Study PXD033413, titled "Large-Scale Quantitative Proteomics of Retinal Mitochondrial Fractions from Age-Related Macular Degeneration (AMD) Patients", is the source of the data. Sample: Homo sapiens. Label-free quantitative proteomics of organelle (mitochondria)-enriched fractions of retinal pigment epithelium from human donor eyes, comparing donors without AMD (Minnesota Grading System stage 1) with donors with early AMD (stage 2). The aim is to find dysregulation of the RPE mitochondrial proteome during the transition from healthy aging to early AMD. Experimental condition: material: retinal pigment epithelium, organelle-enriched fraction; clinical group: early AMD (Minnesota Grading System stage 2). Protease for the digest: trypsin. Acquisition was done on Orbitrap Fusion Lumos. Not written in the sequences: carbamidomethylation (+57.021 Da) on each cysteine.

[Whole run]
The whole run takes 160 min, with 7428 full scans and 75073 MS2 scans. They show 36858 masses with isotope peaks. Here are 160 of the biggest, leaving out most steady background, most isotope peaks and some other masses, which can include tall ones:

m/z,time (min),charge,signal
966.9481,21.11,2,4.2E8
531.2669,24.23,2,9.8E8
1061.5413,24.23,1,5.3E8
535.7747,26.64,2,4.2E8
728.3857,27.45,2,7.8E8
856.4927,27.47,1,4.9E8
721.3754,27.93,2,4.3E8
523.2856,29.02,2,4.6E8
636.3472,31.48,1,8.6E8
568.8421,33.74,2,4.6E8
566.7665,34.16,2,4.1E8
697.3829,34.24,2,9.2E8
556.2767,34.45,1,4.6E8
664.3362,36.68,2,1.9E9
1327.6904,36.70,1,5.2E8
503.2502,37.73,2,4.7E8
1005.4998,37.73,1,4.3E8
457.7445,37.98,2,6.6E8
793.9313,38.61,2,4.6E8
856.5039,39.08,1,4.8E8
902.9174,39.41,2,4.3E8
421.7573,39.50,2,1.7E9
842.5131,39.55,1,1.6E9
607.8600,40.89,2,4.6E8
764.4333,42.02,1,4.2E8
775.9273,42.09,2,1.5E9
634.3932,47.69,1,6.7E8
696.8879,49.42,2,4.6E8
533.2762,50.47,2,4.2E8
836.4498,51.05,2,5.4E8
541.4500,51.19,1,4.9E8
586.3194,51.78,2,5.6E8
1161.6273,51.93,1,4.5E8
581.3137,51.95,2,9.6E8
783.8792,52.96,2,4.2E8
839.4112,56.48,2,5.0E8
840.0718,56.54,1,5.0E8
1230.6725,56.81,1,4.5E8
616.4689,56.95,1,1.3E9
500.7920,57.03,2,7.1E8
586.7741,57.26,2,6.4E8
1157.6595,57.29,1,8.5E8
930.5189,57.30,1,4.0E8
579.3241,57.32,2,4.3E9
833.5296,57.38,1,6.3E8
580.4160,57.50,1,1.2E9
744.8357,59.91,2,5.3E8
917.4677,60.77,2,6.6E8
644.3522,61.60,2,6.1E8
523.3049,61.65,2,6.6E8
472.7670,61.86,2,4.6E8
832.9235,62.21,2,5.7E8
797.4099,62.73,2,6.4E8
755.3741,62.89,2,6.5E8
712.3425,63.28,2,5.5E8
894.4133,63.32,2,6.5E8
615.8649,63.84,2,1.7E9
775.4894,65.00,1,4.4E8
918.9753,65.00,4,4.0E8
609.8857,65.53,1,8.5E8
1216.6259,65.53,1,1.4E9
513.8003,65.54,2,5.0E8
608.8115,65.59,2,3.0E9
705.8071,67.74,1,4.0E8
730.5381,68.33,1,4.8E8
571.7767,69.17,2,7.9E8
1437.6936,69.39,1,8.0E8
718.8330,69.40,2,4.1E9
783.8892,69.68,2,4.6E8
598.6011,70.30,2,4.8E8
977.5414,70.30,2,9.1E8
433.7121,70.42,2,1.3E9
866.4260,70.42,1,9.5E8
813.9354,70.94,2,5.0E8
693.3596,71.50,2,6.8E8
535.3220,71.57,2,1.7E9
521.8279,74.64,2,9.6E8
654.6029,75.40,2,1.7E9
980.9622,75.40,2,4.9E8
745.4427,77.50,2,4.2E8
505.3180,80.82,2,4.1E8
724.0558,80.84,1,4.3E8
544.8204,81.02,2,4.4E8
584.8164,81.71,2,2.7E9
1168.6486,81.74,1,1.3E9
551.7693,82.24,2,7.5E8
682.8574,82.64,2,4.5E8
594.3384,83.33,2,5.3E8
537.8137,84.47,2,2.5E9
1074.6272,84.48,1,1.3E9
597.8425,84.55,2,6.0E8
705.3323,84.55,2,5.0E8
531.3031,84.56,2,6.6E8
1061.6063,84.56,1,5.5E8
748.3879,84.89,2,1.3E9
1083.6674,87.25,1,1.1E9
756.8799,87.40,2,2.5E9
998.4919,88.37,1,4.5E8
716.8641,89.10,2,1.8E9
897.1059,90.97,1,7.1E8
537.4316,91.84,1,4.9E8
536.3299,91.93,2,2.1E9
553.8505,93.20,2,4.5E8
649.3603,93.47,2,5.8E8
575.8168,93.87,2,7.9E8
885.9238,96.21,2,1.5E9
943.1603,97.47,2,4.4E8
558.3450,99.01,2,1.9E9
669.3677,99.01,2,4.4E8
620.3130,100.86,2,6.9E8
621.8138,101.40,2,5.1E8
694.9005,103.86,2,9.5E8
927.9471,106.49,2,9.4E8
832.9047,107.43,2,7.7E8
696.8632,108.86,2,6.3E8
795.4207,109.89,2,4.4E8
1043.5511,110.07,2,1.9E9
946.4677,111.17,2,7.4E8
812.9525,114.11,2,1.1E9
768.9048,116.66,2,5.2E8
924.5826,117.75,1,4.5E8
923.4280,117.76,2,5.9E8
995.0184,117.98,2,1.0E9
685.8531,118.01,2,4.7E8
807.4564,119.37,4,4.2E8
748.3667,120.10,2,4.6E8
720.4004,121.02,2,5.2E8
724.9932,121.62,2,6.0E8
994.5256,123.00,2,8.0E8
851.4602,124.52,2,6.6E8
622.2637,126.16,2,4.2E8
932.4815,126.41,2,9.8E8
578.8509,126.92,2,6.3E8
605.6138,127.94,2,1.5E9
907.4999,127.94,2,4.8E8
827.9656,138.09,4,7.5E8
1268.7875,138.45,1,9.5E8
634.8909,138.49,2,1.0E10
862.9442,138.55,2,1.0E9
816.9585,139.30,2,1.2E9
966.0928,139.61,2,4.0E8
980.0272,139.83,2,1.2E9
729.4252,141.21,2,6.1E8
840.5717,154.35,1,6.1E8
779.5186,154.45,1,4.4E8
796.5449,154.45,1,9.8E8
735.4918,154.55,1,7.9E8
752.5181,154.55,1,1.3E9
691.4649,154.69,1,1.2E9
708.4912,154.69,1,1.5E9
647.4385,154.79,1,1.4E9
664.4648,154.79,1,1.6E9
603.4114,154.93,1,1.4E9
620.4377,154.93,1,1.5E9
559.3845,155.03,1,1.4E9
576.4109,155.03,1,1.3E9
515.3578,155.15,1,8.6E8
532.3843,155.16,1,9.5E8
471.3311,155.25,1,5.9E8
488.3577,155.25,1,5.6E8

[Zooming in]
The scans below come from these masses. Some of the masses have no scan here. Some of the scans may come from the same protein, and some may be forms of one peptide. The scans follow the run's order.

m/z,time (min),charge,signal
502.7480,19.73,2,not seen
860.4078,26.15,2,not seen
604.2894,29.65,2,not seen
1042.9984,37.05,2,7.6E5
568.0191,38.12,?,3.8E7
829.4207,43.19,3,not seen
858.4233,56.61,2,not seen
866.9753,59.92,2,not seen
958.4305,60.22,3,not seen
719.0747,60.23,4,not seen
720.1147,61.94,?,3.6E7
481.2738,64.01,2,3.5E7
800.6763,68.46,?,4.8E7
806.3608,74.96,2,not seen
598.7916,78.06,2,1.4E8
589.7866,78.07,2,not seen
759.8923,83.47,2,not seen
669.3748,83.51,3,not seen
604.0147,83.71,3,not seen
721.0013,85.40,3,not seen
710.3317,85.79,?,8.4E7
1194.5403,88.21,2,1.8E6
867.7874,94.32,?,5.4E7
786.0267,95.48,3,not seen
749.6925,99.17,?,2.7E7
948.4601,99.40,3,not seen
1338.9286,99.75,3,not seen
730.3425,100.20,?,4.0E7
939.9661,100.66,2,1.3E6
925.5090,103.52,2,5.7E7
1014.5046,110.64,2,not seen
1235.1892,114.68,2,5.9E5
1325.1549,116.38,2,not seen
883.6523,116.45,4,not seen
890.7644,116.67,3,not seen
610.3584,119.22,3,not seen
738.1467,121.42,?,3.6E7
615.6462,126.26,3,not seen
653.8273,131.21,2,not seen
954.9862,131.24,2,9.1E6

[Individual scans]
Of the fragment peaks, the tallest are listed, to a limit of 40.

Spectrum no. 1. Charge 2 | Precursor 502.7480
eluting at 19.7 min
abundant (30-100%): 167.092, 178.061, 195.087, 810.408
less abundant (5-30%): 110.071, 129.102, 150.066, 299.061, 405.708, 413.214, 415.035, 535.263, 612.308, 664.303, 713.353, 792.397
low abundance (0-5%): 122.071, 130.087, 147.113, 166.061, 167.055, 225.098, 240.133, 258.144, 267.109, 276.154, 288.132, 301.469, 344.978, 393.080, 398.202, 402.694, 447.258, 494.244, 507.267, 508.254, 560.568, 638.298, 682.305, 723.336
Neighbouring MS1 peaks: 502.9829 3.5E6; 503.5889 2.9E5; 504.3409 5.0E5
Leading candidate: GHPTAQHEK
Chance of being right: 0.99
Protein: Very long-chain specific acyl-CoA dehydrogenase, mitochondrial (ACADVL, P49748)
Fragment assignments: 110.071 H immonium, 129.102 y1-H2O, 130.087 y1-NH3, 147.113 y1, 167.092 a2, 195.087 b2, 258.144 y2-H2O, 267.109 int. HE, 276.154 y2, 288.132 b6-NH3++, 398.202 int. PTAQ, 405.708 y7++, 413.214 y3, 535.263 int. PTAQH, 612.308 y5, 664.303 int. PTAQHE, 713.353 y6, 792.397 y7-H2O, 810.408 y7

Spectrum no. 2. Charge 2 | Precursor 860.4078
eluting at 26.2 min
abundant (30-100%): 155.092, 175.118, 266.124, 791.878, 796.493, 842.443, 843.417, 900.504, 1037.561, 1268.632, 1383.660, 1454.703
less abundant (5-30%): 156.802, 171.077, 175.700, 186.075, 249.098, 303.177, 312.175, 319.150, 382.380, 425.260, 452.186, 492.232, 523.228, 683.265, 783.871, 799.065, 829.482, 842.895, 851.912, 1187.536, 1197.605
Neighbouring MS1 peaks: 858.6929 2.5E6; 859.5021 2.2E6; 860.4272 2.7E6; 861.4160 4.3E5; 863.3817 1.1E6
Leading candidate: HQADACHAYQIIHR
Chance of being right: 0.99
Protein: Legumain (LGMN, Q99538)
Fragment assignments: 175.118 y1, 249.098 b2-NH3, 266.124 b2, 312.175 y2, 319.150 b3-H2O, 425.260 y3, 452.186 b4, 523.228 b5, 683.265 b6, 791.878 y13++, 829.482 y6, 851.912 precursor-NH3++, 900.504 y7, 1037.561 y8, 1197.605 y9, 1268.632 y10, 1383.660 y11, 1454.703 y12

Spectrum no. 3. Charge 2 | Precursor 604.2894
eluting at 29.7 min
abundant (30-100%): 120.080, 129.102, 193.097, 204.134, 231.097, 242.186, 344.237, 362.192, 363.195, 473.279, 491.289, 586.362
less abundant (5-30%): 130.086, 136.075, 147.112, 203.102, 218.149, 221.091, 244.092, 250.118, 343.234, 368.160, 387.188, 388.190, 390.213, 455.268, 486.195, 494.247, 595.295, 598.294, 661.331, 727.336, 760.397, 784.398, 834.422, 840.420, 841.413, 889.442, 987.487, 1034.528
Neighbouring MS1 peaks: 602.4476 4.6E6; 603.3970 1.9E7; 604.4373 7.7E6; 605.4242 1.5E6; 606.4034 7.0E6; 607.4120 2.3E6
Leading candidate: GYFLEHNEAK
Chance of being right: 0.99
Protein: Transmembrane anterior posterior transformation protein 1 homolog (TAPT1, Q6NXT6)
Fragment assignments: 120.080 F immonium, 129.102 y1-H2O, 130.086 y1-NH3, 136.075 Y immonium, 147.112 y1, 193.097 a2, 218.149 y2, 221.091 b2, 368.160 b3, 494.247 y8++, 598.294 y5, 727.336 y6, 840.420 y7, 987.487 y8

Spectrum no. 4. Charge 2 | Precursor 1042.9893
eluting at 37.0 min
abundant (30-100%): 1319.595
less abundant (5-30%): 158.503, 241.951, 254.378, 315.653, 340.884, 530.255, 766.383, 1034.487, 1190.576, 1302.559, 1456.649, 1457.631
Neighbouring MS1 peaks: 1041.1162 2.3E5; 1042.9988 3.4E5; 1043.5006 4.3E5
Leading candidate: GVTSNAVHPGNMMYSNIHR
Chance of being right: 0.60
Protein: WW domain-containing oxidoreductase (WWOX, Q9NZC7), if the peptide is right
Fragment assignments: 530.255 b6, 766.383 b8, 1034.487 b11, 1302.559 y11-NH3, 1319.595 y11, 1456.649 y12

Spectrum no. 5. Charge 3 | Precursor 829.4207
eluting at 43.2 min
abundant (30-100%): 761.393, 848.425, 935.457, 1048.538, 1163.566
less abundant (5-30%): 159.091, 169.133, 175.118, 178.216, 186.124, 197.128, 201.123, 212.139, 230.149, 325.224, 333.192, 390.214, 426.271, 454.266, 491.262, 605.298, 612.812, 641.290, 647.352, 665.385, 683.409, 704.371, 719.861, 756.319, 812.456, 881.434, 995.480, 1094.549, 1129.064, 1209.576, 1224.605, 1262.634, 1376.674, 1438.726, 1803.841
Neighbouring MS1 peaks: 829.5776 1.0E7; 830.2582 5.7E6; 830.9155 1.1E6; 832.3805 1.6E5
Leading candidate: KTPVKEPNSENVDISSGGGVTGWK
Chance of being right: 0.99
Protein: Ras-related protein Rab-10 (RAB10, P61026)
Fragment assignments: 159.091 W immonium, 169.133 int. PV-CO, 197.128 int. PV, 201.123 int. IS, 212.139 b2-H2O, 230.149 b2, 325.224 int. PVK, 333.192 y2, 390.214 y3, 426.271 b4, 454.266 int. PVKE, 491.262 y4, 612.812 b11++, 641.290 int. PNSENV, 647.352 y6, 683.409 b6, 704.371 y7, 719.861 b13++, 761.393 y8, 848.425 y9, 935.457 y10, 1048.538 y11, 1129.064 y22++, 1163.566 y12, 1262.634 y13, 1376.674 y14, 1438.726 b13, 1803.841 y18

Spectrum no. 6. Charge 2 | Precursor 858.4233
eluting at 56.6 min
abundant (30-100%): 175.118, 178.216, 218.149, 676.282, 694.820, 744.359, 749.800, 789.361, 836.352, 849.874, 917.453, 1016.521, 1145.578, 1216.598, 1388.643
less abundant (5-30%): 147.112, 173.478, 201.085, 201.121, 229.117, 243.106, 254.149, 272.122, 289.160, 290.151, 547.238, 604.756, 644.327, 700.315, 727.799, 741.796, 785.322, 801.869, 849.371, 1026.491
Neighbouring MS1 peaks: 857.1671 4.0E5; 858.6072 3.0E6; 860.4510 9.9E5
Leading candidate: LDVGN(+0.98)AEVKLEEENR
Chance of being right: 0.95
Protein: B-cell receptor-associated protein 31 (BCAP31, P51572)
Fragment assignments: 175.118 y1, 201.085 int. AE, 201.121 a2, 229.117 b2, 272.122 int. DVG, 289.160 y2, 547.238 y4, 676.282 y5, 694.820 y12++, 744.359 y13++, 789.361 y6, 801.869 y14++, 917.453 y7, 1016.521 y8, 1145.578 y9, 1216.598 y10, 1388.643 y12

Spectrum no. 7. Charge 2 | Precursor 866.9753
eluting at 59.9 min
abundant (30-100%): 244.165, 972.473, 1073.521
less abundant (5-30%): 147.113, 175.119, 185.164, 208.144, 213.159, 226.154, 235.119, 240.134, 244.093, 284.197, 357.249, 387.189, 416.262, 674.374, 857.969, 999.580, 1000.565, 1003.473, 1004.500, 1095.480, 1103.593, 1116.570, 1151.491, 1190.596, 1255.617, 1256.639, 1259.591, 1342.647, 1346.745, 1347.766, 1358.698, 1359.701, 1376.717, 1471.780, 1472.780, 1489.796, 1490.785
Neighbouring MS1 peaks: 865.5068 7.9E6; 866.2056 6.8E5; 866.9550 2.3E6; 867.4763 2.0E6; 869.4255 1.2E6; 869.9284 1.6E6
Leading candidate: EKEPHLVEEVSVLPK
Chance of being right: 0.90
Protein: PDZ domain-containing protein 8 (PDZD8, Q8NEN9)
Fragment assignments: 147.113 y1, 185.164 int. LV-CO, 213.159 int. LV, 226.154 y2-H2O, 235.119 int. PH, 240.134 b2-H2O, 244.165 y2, 357.249 y3, 387.189 b3, 857.969 precursor-H2O++, 999.580 y9, 1073.521 b9-H2O, 1190.596 b10, 1346.745 y12, 1358.698 b12-H2O, 1359.701 b12-NH3, 1376.717 b12, 1471.780 b13-H2O, 1472.780 b13-NH3, 1489.796 b13

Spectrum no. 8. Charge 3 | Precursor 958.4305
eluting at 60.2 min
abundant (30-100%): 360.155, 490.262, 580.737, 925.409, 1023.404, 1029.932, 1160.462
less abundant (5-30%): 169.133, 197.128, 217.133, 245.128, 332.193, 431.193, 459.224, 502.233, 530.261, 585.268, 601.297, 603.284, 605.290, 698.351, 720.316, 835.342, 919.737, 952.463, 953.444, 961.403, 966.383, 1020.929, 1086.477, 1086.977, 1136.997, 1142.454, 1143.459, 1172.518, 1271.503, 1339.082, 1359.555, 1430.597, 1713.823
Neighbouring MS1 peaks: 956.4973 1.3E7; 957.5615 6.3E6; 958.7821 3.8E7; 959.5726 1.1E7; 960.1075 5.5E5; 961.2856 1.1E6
Leading candidate: VPFDAATLHTSTAMAAQHGMDDDGTGQK
Chance of being right: 0.99
Protein: Gelsolin (GSN, P06396)
Fragment assignments: 169.133 a2, 197.128 b2, 217.133 int. PF-CO, 245.128 int. PF, 332.193 y3, 360.155 int. PFD, 431.193 int. PFDA, 459.224 b4, 490.262 y5, 502.233 int. PFDAA, 530.261 b5, 580.737 y11++, 601.297 b6, 605.290 y6, 720.316 y7, 835.342 y8, 925.409 y27+++, 961.403 y19++, 966.383 y9, 1020.929 y20-H2O++, 1023.404 y10, 1029.932 y20++, 1086.477 y21++, 1086.977 y21++ 13C, 1136.997 y22++, 1142.454 y11-H2O, 1143.459 y11-H2O 13C, 1160.462 y11, 1172.518 y23++, 1271.503 y12-NH3, 1339.082 y26++, 1359.555 y13, 1430.597 y14, 1713.823 b17

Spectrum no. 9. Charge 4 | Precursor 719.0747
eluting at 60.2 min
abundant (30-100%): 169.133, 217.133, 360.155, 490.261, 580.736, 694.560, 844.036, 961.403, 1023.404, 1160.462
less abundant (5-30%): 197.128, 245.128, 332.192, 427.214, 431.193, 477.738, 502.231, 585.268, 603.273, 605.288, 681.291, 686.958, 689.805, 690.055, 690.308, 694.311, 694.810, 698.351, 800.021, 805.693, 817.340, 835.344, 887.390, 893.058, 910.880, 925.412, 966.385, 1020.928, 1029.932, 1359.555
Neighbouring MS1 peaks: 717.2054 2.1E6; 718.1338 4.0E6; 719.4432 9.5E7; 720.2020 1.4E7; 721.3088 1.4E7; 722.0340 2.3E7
The same neutral mass as scan 8, in a different charge state and at about the same time. Recurring here: scan 8's y9, y10, y11, y11++, y13, y19++, y20++ and y27+++.
Leading candidate: VPFDAATLHTSTAMAAQHGMDDDGTGQK
Chance of being right: 0.99
Protein: Gelsolin (GSN, P06396)
Fragment assignments: 169.133 a2, 197.128 b2, 217.133 int. PF-CO, 245.128 int. PF, 332.192 y3, 360.155 int. PFD, 431.193 int. PFDA, 490.261 y5, 502.231 int. PFDAA, 580.736 y11++, 603.273 int. PFDAAT, 605.288 y6, 686.958 y20+++, 694.311 y27++++, 694.560 y27++++ 13C, 694.810 y27++++ 13C2, 805.693 y24+++, 835.344 y8, 844.036 y25+++, 893.058 y26+++, 910.880 y18++, 925.412 y27+++, 961.403 y19++, 966.385 y9, 1020.928 y20-H2O++, 1023.404 y10, 1029.932 y20++, 1160.462 y11, 1359.555 y13

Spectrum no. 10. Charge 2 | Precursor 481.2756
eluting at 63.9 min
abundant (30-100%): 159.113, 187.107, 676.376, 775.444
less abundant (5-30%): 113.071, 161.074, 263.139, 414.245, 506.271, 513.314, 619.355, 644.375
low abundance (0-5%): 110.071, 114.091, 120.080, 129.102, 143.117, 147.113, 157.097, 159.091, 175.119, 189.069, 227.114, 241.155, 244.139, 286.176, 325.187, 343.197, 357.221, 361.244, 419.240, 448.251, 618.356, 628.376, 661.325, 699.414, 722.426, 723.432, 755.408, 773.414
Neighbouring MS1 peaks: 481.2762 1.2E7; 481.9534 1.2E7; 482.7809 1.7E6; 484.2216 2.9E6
Leading candidate: SVVGISRPF
Chance of being right: 0.99
Protein: Inositol polyphosphate 5-phosphatase K (INPP5K, Q9BT40)
Fragment assignments: 120.080 F immonium, 129.102 int. VG-CO, 157.097 int. VG, 159.113 a2, 187.107 b2, 244.139 int. SR, 263.139 y2, 286.176 b3, 325.187 b4-H2O, 343.197 b4, 414.245 int. GISR, 419.240 y3, 506.271 y4, 619.355 y5, 676.376 y6, 699.414 b7, 775.444 y7

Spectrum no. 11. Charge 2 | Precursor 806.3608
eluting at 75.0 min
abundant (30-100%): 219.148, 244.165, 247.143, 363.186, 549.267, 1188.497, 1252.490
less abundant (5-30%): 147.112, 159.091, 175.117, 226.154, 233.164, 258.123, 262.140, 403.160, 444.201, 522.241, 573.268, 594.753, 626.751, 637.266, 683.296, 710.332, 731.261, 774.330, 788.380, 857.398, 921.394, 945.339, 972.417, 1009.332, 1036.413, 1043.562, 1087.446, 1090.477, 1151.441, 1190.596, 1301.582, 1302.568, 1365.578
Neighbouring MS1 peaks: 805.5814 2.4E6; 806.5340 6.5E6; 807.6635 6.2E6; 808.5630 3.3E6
Leading candidate: VFITDDFHDMM(+15.99)PK
Chance of being right: 0.65
Alternative assignments: VFITDDFHDM(+15.99)MPK 0.35
These differ only in where the modification sits.
Protein: Endoplasmin (HSP90B1, P14625)
Fragment assignments, assuming the first: 147.112 y1, 219.148 a2, 226.154 y2-H2O, 244.165 y2, 247.143 b2, 522.241 y4, 573.268 y5-CH4SO, 594.753 y10-CH4SO++, 626.751 y10++, 637.266 y5, 683.296 y11++, 774.330 y6, 857.398 y7-CH4SO, 921.394 y7, 972.417 y8-CH4SO, 1036.413 y8, 1087.446 y9-CH4SO, 1090.477 b9, 1151.441 y9, 1188.497 y10-CH4SO, 1252.490 y10, 1301.582 y11-CH4SO, 1365.578 y11

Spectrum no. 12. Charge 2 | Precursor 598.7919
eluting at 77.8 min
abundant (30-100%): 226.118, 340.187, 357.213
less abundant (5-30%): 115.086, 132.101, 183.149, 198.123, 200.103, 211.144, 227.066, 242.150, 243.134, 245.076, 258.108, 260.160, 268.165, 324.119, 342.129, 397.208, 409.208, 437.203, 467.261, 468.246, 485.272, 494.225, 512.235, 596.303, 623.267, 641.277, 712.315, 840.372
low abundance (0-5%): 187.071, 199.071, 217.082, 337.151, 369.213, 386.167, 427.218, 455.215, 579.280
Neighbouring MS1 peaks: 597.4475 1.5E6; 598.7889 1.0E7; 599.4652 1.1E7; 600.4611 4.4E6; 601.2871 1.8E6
Leading candidate: EDPLGEAQPQI
Chance of being right: 0.99
Protein: Inositol polyphosphate 5-phosphatase K (INPP5K, Q9BT40)
Fragment assignments: 132.101 y1, 183.149 int. PL-CO, 187.071 int. GE, 198.123 int. QP-CO, 200.103 int. AQ, 211.144 int. PL, 217.082 a2, 226.118 int. QP, 227.066 b2-H2O, 242.150 y2-H2O, 243.134 y2-NH3, 245.076 b2, 258.108 int. GEA, 260.160 y2, 268.165 int. PLG, 324.119 b3-H2O, 340.187 y3-NH3, 342.129 b3, 357.213 y3, 386.167 int. GEAQ, 397.208 int. PLGE, 427.218 a4, 437.203 b4-H2O, 455.215 b4, 467.261 y4-H2O, 468.246 y4-NH3, 485.272 y4, 494.225 b5-H2O, 512.235 b5, 596.303 int. PLGEAQ, 623.267 b6-H2O, 641.277 b6, 712.315 b7, 840.372 b8

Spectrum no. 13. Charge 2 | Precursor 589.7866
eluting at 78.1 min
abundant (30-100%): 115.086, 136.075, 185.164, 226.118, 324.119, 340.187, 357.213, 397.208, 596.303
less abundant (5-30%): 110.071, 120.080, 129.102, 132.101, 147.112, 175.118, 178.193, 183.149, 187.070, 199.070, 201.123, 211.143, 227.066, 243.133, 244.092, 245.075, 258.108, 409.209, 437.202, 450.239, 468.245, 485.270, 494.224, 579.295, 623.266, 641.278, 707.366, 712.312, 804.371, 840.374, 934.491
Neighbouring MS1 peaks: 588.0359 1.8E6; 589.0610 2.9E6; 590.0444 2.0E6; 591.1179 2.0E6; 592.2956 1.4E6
Leading candidate: EDPLGE(-18.01)AQPQI
Chance of being right: 0.25
Protein: Inositol polyphosphate 5-phosphatase K (INPP5K, Q9BT40), if the peptide is right
Fragment assignments: 132.101 y1, 183.149 int. PL-CO, 211.143 int. PL, 226.118 int. QP, 227.066 b2-H2O, 243.133 y2-NH3, 245.075 b2, 324.119 b3-H2O, 340.187 y3-NH3, 357.213 y3, 437.202 b4-H2O, 468.245 y4-NH3, 485.270 y4, 494.224 b5-H2O, 623.266 b6, 934.491 y9

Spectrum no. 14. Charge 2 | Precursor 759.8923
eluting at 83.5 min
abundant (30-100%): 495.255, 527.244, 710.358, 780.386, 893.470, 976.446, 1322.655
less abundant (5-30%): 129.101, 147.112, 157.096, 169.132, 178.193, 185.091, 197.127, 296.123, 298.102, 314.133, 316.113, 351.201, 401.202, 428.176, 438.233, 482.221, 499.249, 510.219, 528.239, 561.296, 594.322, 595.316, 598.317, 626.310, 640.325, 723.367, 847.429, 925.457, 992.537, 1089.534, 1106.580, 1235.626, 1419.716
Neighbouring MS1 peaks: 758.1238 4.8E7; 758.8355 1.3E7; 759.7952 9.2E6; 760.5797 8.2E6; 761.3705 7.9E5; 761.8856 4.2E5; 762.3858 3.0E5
Leading candidate: VPSENVLGEVGSGFK
Chance of being right: 0.99
Protein: Very long-chain specific acyl-CoA dehydrogenase, mitochondrial (ACADVL, P49748)
Fragment assignments: 129.101 y1-H2O, 147.112 y1, 157.096 int. VG, 169.132 a2, 185.091 int. PS, 197.127 b2, 296.123 int. PSE-H2O, 314.133 int. PSE, 351.201 y3, 428.176 int. PSEN, 438.233 y4, 495.255 y5, 499.249 a5, 510.219 b5-NH3, 527.244 b5, 594.322 y6, 598.317 a6, 626.310 b6, 640.325 int. PSENVL, 710.358 y14++, 723.367 y7, 780.386 y8, 893.470 y9, 925.457 b9, 992.537 y10, 1106.580 y11, 1235.626 y12, 1322.655 y13, 1419.716 y14

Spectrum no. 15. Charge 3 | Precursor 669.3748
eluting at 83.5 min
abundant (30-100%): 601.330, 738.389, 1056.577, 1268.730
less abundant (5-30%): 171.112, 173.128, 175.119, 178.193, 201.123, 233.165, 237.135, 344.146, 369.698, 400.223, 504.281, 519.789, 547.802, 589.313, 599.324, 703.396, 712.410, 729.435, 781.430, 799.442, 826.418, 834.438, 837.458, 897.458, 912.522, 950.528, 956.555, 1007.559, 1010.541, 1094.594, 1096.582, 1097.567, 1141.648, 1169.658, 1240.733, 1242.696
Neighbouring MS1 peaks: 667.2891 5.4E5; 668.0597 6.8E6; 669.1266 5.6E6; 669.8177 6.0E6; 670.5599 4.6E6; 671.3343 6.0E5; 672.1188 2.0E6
Leading candidate: RAGLGSGLSLSGLVHPELSR
Chance of being right: 0.99
Protein: Very long-chain specific acyl-CoA dehydrogenase, mitochondrial (ACADVL, P49748)
Fragment assignments: 173.128 int. LS-CO, 175.119 y1, 201.123 int. LS, 237.135 int. VH, 369.698 y6++, 400.223 b9++, 504.281 y4, 519.789 b12-H2O++, 547.802 y10++, 599.324 b7, 601.330 y5, 703.396 b15++, 712.410 b8, 738.389 y6, 781.430 b9-H2O, 799.442 b9, 837.458 y7, 912.522 b10, 1007.559 y9, 1056.577 b12, 1094.594 y10, 1169.658 b13, 1240.733 a14, 1268.730 b14
Looks chimeric with: LGASLAFNNIYR (2+), giving 171.112 b2, 826.418 y6, 897.458 y7, 1010.541 y8, 1097.567 y9

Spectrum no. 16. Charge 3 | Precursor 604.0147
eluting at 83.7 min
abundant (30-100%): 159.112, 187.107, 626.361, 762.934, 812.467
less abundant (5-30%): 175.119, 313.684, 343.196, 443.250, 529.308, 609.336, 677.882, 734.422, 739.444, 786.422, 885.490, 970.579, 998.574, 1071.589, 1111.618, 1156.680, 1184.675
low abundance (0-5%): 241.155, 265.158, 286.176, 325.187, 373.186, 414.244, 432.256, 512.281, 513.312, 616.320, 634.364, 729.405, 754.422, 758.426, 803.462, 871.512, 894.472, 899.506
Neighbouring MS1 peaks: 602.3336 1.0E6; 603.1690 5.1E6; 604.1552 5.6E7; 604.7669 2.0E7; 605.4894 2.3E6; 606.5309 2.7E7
Compared with scan 10, this peptide measures about 848.49 Da heavier. The peaks in common include scan 10's b2, b3 and b4. Moved by the same mass: that scan's y2 to 1111.618 (y10 here).
Leading candidate: SVVGISRPFQIPPGSLR
Chance of being right: 0.99
Protein: Inositol polyphosphate 5-phosphatase K (INPP5K, Q9BT40)
Fragment assignments: 159.112 a2, 175.119 y1, 187.107 b2, 265.158 y5++, 286.176 b3, 313.684 y6++, 325.187 b4-H2O, 343.196 b4, 373.186 int. PFQ, 414.244 y4-H2O, 432.256 y4, 512.281 y5-NH3, 529.308 y5, 609.336 y6-NH3, 626.361 y6, 634.364 y11++, 677.882 y12++, 734.422 y13++, 739.444 y7, 754.422 y14-NH3++, 762.934 y14++, 803.462 y15-H2O++, 812.467 y15++, 1071.589 b10, 1111.618 y10, 1156.680 a11, 1184.675 b11

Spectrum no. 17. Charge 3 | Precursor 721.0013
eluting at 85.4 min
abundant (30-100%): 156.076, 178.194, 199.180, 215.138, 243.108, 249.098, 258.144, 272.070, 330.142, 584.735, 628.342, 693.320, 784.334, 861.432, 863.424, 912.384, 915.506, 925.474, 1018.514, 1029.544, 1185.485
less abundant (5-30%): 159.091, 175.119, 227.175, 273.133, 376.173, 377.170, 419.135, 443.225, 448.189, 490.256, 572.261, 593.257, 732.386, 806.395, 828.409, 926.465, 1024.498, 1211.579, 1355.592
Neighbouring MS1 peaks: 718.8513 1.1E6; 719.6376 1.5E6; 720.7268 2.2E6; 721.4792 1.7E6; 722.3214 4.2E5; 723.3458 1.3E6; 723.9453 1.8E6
Leading candidate: NWRDPDQTDGLGLSYLSSH
Chance of being right: 0.99
Protein: Gelsolin (GSN, P06396)
Fragment assignments: 156.076 y1, 159.091 W immonium, 243.108 y2, 258.144 int. GLS, 273.133 a2, 330.142 y3, 443.225 y4, 448.189 b7-NH3++, 572.261 b4, 584.735 b10-NH3++, 593.257 b10++, 693.320 y6, 784.334 b6, 806.395 y7, 863.424 y8, 912.384 b7, 1185.485 b10, 1355.592 b12

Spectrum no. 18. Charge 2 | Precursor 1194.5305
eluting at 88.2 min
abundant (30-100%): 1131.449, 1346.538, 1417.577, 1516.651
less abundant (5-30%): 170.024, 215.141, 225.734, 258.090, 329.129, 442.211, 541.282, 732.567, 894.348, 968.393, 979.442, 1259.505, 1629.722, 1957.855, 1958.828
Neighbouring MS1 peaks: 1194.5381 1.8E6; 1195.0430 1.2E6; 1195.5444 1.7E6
Leading candidate: LTESPCALVASQYGW(+31.99)SGNMER
Chance of being right: 0.25
Alternative assignments: LTESPCALVASQYGWSGNM(+31.99)ER 0.10
These differ only in where the modification sits.
Protein: Endoplasmin (HSP90B1, P14625), if the peptide is right
Fragment assignments, assuming the first: 215.141 b2, 258.090 int. PC, 329.129 int. PCA, 442.211 int. PCAL, 541.282 int. PCALV, 894.348 y7-NH3, 968.393 y8, 979.442 y17++, 1131.449 y9, 1259.505 y10, 1346.538 y11, 1417.577 y12, 1516.651 y13, 1629.722 y14, 1957.855 y17

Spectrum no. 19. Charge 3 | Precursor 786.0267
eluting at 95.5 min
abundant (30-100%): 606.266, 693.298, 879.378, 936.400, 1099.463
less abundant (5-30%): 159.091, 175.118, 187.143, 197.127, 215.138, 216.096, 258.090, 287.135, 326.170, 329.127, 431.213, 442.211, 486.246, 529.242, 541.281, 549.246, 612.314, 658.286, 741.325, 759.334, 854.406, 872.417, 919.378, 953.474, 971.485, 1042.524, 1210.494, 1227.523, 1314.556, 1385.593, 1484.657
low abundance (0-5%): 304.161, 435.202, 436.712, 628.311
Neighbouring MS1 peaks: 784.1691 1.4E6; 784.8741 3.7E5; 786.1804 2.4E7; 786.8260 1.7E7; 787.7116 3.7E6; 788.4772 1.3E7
Leading candidate: LTESPCALVASQYGWSGNMER
Chance of being right: 0.99
Protein: Endoplasmin (HSP90B1, P14625)
Fragment assignments: 159.091 W immonium, 175.118 y1, 187.143 a2, 197.127 b2-H2O, 215.138 b2, 216.096 int. SQ, 258.090 int. PC, 287.135 y2-NH3, 304.161 y2, 326.170 b3-H2O, 329.127 int. PCA, 431.213 b4, 435.202 y3, 442.211 int. PCAL, 541.281 int. PCALV, 549.246 y4, 606.266 y5, 612.314 int. PCALVA, 693.298 y6, 741.325 b7-H2O, 759.334 b7, 854.406 b8-H2O, 872.417 b8, 879.378 y7, 919.378 y8-NH3, 936.400 y8, 953.474 b9-H2O, 971.485 b9, 1042.524 b10, 1099.463 y9, 1210.494 y10-NH3, 1227.523 y10, 1314.556 y11, 1385.593 y12, 1484.657 y13

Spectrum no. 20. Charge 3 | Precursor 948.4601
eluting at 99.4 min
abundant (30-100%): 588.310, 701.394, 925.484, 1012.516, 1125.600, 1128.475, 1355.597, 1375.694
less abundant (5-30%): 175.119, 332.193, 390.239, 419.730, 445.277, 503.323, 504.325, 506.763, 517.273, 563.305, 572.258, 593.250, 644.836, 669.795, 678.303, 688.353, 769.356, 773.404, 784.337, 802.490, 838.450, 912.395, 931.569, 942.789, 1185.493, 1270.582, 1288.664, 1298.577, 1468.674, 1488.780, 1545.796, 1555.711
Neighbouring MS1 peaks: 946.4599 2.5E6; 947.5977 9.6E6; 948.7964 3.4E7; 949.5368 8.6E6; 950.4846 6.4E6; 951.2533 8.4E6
Compared with scan 17, this peptide measures about 682.38 Da heavier. Shared peaks include that scan's b4, b6, b7, b10, b10++ and b12. Shifted by that mass: that scan's y1 to 838.450 (y7 here), y2 to 925.484 (y8 here), y3 to 1012.516 (y9 here), y4 to 1125.600 (y10 here), y6 to 1375.694 (y12 here).
Leading candidate: NWRDPDQTDGLGLSYLSSHIANVER
Chance of being right: 0.99
Protein: Gelsolin (GSN, P06396)
Fragment assignments: 175.119 y1, 419.730 y7++, 506.763 y9++, 517.273 y4, 563.305 y10++, 572.258 b4, 588.310 y5, 593.250 b10++, 644.836 y11++, 669.795 b12-NH3++, 678.303 b12++, 688.353 y12++, 701.394 y6, 769.356 b14-H2O++, 773.404 y14++, 784.337 b6, 838.450 y7, 912.395 b7, 925.484 y8, 942.789 precursor-NH3+++, 1012.516 y9, 1125.600 y10, 1128.475 b9, 1185.493 b10, 1270.582 a11, 1288.664 y11, 1298.577 b11, 1355.597 b12, 1375.694 y12, 1468.674 b13, 1488.780 y13, 1545.796 y14, 1555.711 b14

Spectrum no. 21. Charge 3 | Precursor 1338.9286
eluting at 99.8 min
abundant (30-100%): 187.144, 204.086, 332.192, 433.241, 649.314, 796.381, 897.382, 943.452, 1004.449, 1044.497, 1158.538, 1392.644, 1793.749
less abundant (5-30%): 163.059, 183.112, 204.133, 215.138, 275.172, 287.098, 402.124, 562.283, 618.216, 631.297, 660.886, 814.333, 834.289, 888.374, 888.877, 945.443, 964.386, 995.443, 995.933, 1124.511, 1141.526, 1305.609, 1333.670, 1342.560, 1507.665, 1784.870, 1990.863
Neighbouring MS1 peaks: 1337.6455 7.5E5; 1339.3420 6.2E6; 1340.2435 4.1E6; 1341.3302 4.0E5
Leading candidate: unknown

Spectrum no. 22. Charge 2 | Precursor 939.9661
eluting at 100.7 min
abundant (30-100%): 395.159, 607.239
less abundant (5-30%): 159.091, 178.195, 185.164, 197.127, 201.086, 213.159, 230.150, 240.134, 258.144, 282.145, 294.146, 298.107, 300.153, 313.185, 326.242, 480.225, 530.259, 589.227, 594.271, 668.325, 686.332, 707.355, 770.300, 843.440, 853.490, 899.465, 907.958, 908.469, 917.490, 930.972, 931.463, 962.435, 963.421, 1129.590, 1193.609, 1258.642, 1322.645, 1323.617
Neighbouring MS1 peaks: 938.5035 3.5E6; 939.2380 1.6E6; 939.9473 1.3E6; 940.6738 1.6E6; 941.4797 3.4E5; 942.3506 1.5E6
Leading candidate: EAVEKEFEPLLNWM(+15.99)K
Chance of being right: 0.99
Protein: Endoplasmin (HSP90B1, P14625)
Fragment assignments: 159.091 W immonium, 201.086 b2, 230.150 y2-CH4SO, 282.145 b3-H2O, 294.146 y2, 300.153 b3, 480.225 y3, 530.259 b9++, 594.271 y4, 668.325 b6-H2O, 686.332 b6, 707.355 y5, 853.490 y7-CH4SO, 917.490 y7, 930.972 precursor-H2O++, 931.463 precursor-NH3++, 962.435 b8, 1193.609 y9, 1258.642 y10-CH4SO, 1322.645 y10

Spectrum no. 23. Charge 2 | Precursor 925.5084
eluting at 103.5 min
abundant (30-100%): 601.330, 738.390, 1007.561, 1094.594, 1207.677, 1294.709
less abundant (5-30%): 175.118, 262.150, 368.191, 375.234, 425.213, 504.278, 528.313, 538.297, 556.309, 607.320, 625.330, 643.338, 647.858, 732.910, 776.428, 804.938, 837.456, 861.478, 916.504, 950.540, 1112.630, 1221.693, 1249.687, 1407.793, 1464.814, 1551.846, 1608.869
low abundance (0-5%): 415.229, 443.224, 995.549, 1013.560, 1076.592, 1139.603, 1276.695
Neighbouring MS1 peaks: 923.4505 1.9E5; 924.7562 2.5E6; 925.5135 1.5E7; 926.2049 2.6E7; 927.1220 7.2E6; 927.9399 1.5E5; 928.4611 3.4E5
Compared with scan 15, this peptide measures about 156.10 Da lighter. Recurring here: that scan's y1, y4, y5, y6, y7, y9 and y10. Moved by the same mass: scan 15's b7 to 443.224 (b6 here), b8 to 556.309 (b7 here), b9 to 643.338 (b8 here), b13 to 1013.560 (b12 here), b14 to 1112.630 (b13 here).
Leading candidate: AGLGSGLSLSGLVHPELSR
Chance of being right: 0.99
Protein: Very long-chain specific acyl-CoA dehydrogenase, mitochondrial (ACADVL, P49748)
Fragment assignments: 175.118 y1, 262.150 y2, 368.191 b5-H2O, 375.234 y3, 415.229 a6, 425.213 b6-H2O, 443.224 b6, 504.278 y4, 528.313 a7, 538.297 b7-H2O, 556.309 b7, 601.330 y5, 625.330 b8-H2O, 643.338 b8, 647.858 y12++, 732.910 y14++, 738.390 y6, 776.428 y15++, 804.938 y16++, 837.456 y7, 861.478 y17++, 916.504 precursor-H2O++, 950.540 y8, 995.549 b12-H2O, 1007.561 y9, 1013.560 b12, 1076.592 y10-H2O, 1094.594 y10, 1112.630 b13, 1207.677 y11, 1221.693 a14, 1249.687 b14, 1276.695 y12-H2O, 1294.709 y12, 1407.793 y13, 1464.814 y14, 1551.846 y15, 1608.869 y16

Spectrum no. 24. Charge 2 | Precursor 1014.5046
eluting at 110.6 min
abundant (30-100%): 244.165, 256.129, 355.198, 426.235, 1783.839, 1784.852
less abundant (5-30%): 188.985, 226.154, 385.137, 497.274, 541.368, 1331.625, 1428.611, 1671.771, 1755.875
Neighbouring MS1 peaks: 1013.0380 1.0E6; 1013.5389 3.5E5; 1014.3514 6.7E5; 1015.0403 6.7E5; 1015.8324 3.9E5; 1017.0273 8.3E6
Leading candidate: YNPKYSVANDTGFVDIPK
Chance of being right: 0.60
Protein: Procathepsin L (CTSL, P07711), if the peptide is right
Fragment assignments: 226.154 y2-H2O, 244.165 y2, 1671.771 b15, 1784.852 b16

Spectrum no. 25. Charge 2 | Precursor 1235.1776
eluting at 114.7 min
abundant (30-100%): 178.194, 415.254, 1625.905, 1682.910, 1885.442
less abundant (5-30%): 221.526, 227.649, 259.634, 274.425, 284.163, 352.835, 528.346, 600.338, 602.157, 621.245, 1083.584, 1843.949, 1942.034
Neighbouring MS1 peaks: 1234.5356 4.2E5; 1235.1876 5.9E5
Leading candidate: STLILVCGPPPLIQTAAHPNLEK
Chance of being right: 0.60
Protein: NADH-cytochrome b5 reductase 2 (CYB5R2, Q6BCY4), if the peptide is right
Fragment assignments: 284.163 b3-H2O, 415.254 b4, 528.346 b5, 600.338 y5, 1625.905 y15, 1682.910 y16, 1942.034 y18

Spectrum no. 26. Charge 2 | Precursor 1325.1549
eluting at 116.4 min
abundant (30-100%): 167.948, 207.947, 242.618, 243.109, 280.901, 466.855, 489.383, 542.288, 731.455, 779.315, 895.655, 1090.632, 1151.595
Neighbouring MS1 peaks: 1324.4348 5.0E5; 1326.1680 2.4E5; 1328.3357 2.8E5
Leading candidate: SIQNVPESSGAVETVPAFQEITSMK
Chance of being right: 0.60
Protein: Nesprin-2 (SYNE2, Q8WXH0), if the peptide is right
Fragment assignments: 542.288 b5, 1151.595 y10

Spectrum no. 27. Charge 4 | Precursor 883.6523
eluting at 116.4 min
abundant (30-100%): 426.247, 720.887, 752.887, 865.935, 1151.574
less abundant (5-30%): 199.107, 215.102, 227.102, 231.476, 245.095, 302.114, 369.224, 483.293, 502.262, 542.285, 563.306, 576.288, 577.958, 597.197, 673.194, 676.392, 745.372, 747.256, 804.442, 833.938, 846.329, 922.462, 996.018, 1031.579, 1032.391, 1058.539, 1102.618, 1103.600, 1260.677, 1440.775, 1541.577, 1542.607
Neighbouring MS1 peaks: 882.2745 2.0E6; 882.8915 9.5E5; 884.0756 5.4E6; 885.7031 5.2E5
Leading candidate: VDSDDQWGEYSCVFLPEPM(+15.99)GTANIQLHGPPR
Chance of being right: 0.99
Protein: Basigin (BSG, P35613)
Fragment assignments: 199.107 int. PE-CO, 215.102 b2, 227.102 int. PE, 245.095 int. PM(+15.99), 369.224 y3, 426.247 y4, 502.262 y14+++, 563.306 y5, 676.392 y6, 720.887 y14-CH4SO++, 752.887 y14++, 804.442 y7, 833.938 y16-CH4SO++, 846.329 b7, 865.935 y16++, 922.462 y17++, 996.018 y18++, 1031.579 y9, 1032.391 b9, 1102.618 y10, 1260.677 y12, 1440.775 y14-CH4SO, 1541.577 b13

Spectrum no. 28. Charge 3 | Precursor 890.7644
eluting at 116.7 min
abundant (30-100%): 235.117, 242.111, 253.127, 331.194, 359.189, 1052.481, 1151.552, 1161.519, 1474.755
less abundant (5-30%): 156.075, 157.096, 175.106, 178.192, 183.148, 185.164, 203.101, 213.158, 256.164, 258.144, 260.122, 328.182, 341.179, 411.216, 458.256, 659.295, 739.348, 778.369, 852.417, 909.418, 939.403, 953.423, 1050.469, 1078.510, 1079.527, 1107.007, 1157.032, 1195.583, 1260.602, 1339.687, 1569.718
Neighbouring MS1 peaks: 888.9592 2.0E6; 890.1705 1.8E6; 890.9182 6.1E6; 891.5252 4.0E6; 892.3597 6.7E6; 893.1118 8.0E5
Leading candidate: not identified

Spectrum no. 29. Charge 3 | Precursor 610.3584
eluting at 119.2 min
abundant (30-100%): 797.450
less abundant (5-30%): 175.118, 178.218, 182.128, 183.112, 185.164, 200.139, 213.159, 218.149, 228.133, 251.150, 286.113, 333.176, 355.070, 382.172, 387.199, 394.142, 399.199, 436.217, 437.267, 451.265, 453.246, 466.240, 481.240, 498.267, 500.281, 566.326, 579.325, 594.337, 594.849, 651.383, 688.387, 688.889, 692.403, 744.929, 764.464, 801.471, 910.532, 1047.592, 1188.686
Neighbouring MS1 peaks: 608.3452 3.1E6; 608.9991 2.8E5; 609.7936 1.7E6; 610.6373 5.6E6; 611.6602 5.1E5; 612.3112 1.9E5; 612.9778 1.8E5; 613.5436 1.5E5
Leading candidate: QVLLSQLHLPTVLPDR
Chance of being right: 0.99
Protein: Isoform 2 of Phosphatidylinositol N-acetylglucosaminyltransferase subunit Q (PIGQ, Q9BRB3-2) (or a close relative)
Fragment assignments: 175.118 y1, 185.164 int. VL-CO, 200.139 a2, 213.159 int. VL, 228.133 b2, 251.150 int. LH, 387.199 y3, 451.265 b8-H2O++, 466.240 int. SQLH, 500.281 y4, 651.383 b6-H2O, 688.387 y12++, 688.889 y12++ 13C, 744.929 y13++, 764.464 b7-H2O, 797.450 y7, 801.471 y14++, 910.532 y8, 1047.592 y9

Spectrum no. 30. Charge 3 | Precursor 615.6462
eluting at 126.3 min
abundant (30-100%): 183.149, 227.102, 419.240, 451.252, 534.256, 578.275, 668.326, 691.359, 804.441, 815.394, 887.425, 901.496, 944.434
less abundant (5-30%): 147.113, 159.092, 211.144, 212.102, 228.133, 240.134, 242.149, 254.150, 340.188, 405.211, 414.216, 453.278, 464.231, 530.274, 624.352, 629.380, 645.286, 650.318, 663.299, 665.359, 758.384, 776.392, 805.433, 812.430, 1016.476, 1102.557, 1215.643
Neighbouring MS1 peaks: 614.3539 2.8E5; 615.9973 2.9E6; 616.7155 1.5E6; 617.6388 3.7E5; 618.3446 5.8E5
Leading candidate: EAVE(-18.01)KEFEPLLNWMK
Chance of being right: 0.25
Alternative assignments: E(-18.01)AVEKEFEPLLNWMK 0.25; EAVEKE(-18.01)FEPLLNWMK 0.25; EAVEKEFE(-18.01)PLLNWMK 0.10
These differ only in where the modification sits.
Protein: Endoplasmin (HSP90B1, P14625)
Fragment assignments, assuming the first: 147.113 y1, 159.092 W immonium, 183.149 int. PL-CO, 211.144 int. PL, 227.102 int. EP, 228.133 int. LN, 240.134 int. E(-18.01)K, 340.188 int. EPL, 405.211 int. KEF, 414.216 int. LNW, 451.252 y7++, 464.231 y3, 534.256 int. KEFE, 578.275 y4, 624.352 int. PLLNW, 650.318 b6-H2O, 668.326 b6, 691.359 y5, 804.441 y6, 815.394 b7, 901.496 y7, 944.434 b8

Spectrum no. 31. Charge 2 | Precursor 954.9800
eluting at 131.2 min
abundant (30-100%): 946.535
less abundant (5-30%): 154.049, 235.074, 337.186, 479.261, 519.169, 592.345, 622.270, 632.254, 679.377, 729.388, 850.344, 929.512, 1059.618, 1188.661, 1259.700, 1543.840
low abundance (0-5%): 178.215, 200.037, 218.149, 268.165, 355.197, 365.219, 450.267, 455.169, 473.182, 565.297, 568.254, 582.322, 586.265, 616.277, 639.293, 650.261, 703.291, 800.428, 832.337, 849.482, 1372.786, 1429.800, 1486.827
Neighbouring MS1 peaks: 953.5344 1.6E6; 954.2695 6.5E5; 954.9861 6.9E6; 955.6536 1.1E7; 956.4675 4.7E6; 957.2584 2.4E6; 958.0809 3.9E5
Leading candidate: SM(+15.99)MGGGLAEIPGLSINFAK
Chance of being right: 0.95
Protein: Peroxisomal multifunctional enzyme type 2 (HSD17B4, P51659)
Fragment assignments: 218.149 y2, 235.074 b2, 268.165 int. IPG, 355.197 int. PGLS, 365.219 y3, 473.182 b6-CH4SO, 479.261 y4, 519.169 b6-H2O, 582.322 int. PGLSIN, 586.265 b7-CH4SO, 592.345 y5, 622.270 a7, 632.254 b7-H2O, 650.261 b7, 679.377 y6, 703.291 b8-H2O, 832.337 b9-H2O, 849.482 y8, 850.344 b9, 929.512 y9-NH3, 946.535 y9, 1059.618 y10, 1188.661 y11, 1259.700 y12, 1372.786 y13, 1429.800 y14, 1486.827 y15, 1543.840 y16

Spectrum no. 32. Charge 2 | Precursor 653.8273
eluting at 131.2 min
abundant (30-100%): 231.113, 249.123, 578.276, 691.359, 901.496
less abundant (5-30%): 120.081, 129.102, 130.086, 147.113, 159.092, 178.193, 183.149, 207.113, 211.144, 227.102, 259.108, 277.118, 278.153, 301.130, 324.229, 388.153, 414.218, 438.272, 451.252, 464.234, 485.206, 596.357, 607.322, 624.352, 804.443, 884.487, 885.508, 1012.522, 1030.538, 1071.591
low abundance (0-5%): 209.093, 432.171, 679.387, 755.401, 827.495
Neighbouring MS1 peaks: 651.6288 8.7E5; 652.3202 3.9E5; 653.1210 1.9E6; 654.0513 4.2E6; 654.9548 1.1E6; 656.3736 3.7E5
Leading candidate: EFEPLLNWMK
Chance of being right: 0.99
Protein: Endoplasmin (HSP90B1, P14625)
Fragment assignments: 120.081 F immonium, 129.102 y1-H2O, 130.086 y1-NH3, 147.113 y1, 159.092 W immonium, 183.149 int. PL-CO, 209.093 int. EP-H2O, 211.144 int. PL, 227.102 int. EP, 249.123 a2, 259.108 b2-H2O, 277.118 b2, 278.153 y2, 301.130 int. NW, 324.229 int. PLL, 388.153 b3-H2O, 432.171 int. NWM, 438.272 int. PLLN, 451.252 y7++, 464.234 y3, 485.206 b4-H2O, 578.276 y4, 624.352 int. PLLNW, 691.359 y5, 804.443 y6, 901.496 y7, 1012.522 y8-H2O, 1030.538 y8

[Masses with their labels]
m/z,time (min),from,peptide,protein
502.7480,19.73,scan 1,GHPTAQHEK,ACADVL
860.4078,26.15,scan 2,HQADACHAYQIIHR,LGMN
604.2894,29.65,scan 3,GYFLEHNEAK,TAPT1
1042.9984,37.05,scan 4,GVTSNAVHPGNMMYSNIHR (uncertain),"WWOX, if the peptide is right"
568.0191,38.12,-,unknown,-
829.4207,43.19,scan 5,KTPVKEPNSENVDISSGGGVTGWK,RAB10
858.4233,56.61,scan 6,LDVGN(+0.98)AEVKLEEENR,BCAP31
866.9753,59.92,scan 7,EKEPHLVEEVSVLPK,PDZD8
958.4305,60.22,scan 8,VPFDAATLHTSTAMAAQHGMDDDGTGQK,GSN
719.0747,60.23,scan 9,VPFDAATLHTSTAMAAQHGMDDDGTGQK,GSN
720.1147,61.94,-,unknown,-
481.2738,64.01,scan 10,SVVGISRPF,INPP5K
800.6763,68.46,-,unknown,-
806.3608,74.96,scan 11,VFITDDFHDMM(+15.99)PK (site uncertain),HSP90B1
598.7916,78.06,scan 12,EDPLGEAQPQI,INPP5K
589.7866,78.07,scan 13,EDPLGE(-18.01)AQPQI (only a guess),"INPP5K, if the peptide is right"
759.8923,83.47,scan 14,VPSENVLGEVGSGFK,ACADVL
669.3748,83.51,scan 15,RAGLGSGLSLSGLVHPELSR,ACADVL
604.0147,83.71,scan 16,SVVGISRPFQIPPGSLR,INPP5K
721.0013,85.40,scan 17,NWRDPDQTDGLGLSYLSSH,GSN
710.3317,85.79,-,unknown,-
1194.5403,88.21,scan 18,LTESPCALVASQYGW(+31.99)SGNMER (only a guess),"HSP90B1, if the peptide is right"
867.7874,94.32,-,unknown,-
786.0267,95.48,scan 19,LTESPCALVASQYGWSGNMER,HSP90B1
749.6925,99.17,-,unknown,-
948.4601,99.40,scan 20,NWRDPDQTDGLGLSYLSSHIANVER,GSN
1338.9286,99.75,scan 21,unknown,-
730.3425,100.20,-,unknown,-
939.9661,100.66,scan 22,EAVEKEFEPLLNWM(+15.99)K,HSP90B1
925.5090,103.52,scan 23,AGLGSGLSLSGLVHPELSR,ACADVL
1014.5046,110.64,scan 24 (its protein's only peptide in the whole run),YNPKYSVANDTGFVDIPK (uncertain),"CTSL, if the peptide is right (rests on one peptide)"
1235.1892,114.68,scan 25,STLILVCGPPPLIQTAAHPNLEK (uncertain),"CYB5R2, if the peptide is right"
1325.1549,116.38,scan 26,SIQNVPESSGAVETVPAFQEITSMK (uncertain),"SYNE2, if the peptide is right"
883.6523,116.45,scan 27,VDSDDQWGEYSCVFLPEPM(+15.99)GTANIQLHGPPR,BSG
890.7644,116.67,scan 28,unknown,-
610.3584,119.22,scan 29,QVLLSQLHLPTVLPDR,PIGQ (or a close relative)
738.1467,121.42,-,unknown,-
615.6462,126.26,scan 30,EAVE(-18.01)KEFEPLLNWMK (site uncertain),HSP90B1
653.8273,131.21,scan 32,EFEPLLNWMK,HSP90B1
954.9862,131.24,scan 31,SM(+15.99)MGGGLAEIPGLSINFAK,HSD17B4

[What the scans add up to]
- Scans 1, 14, 15 and 23: 4 peptides of Very long-chain specific acyl-CoA dehydrogenase, mitochondrial (ACADVL, P49748). These scans cover residues 317-331, 512-531 and 592-600 of its 655 residues.
- Scans 8, 9, 17 and 20: 3 peptides of Gelsolin (GSN, P06396). These scans cover residues 395-447 of its 782 residues.
- Scans 10, 12 and 16: 3 peptides of Inositol polyphosphate 5-phosphatase K (INPP5K, Q9BT40). These scans cover residues 421-448 of its 448 residues. Scan 13 may belong here too.
- Scans 11, 19, 22, 30 and 32: 4 peptides of Endoplasmin (HSP90B1, P14625). These scans cover residues 416-428, 609-623 and 640-660 of its 803 residues. Scan 18 may belong here too.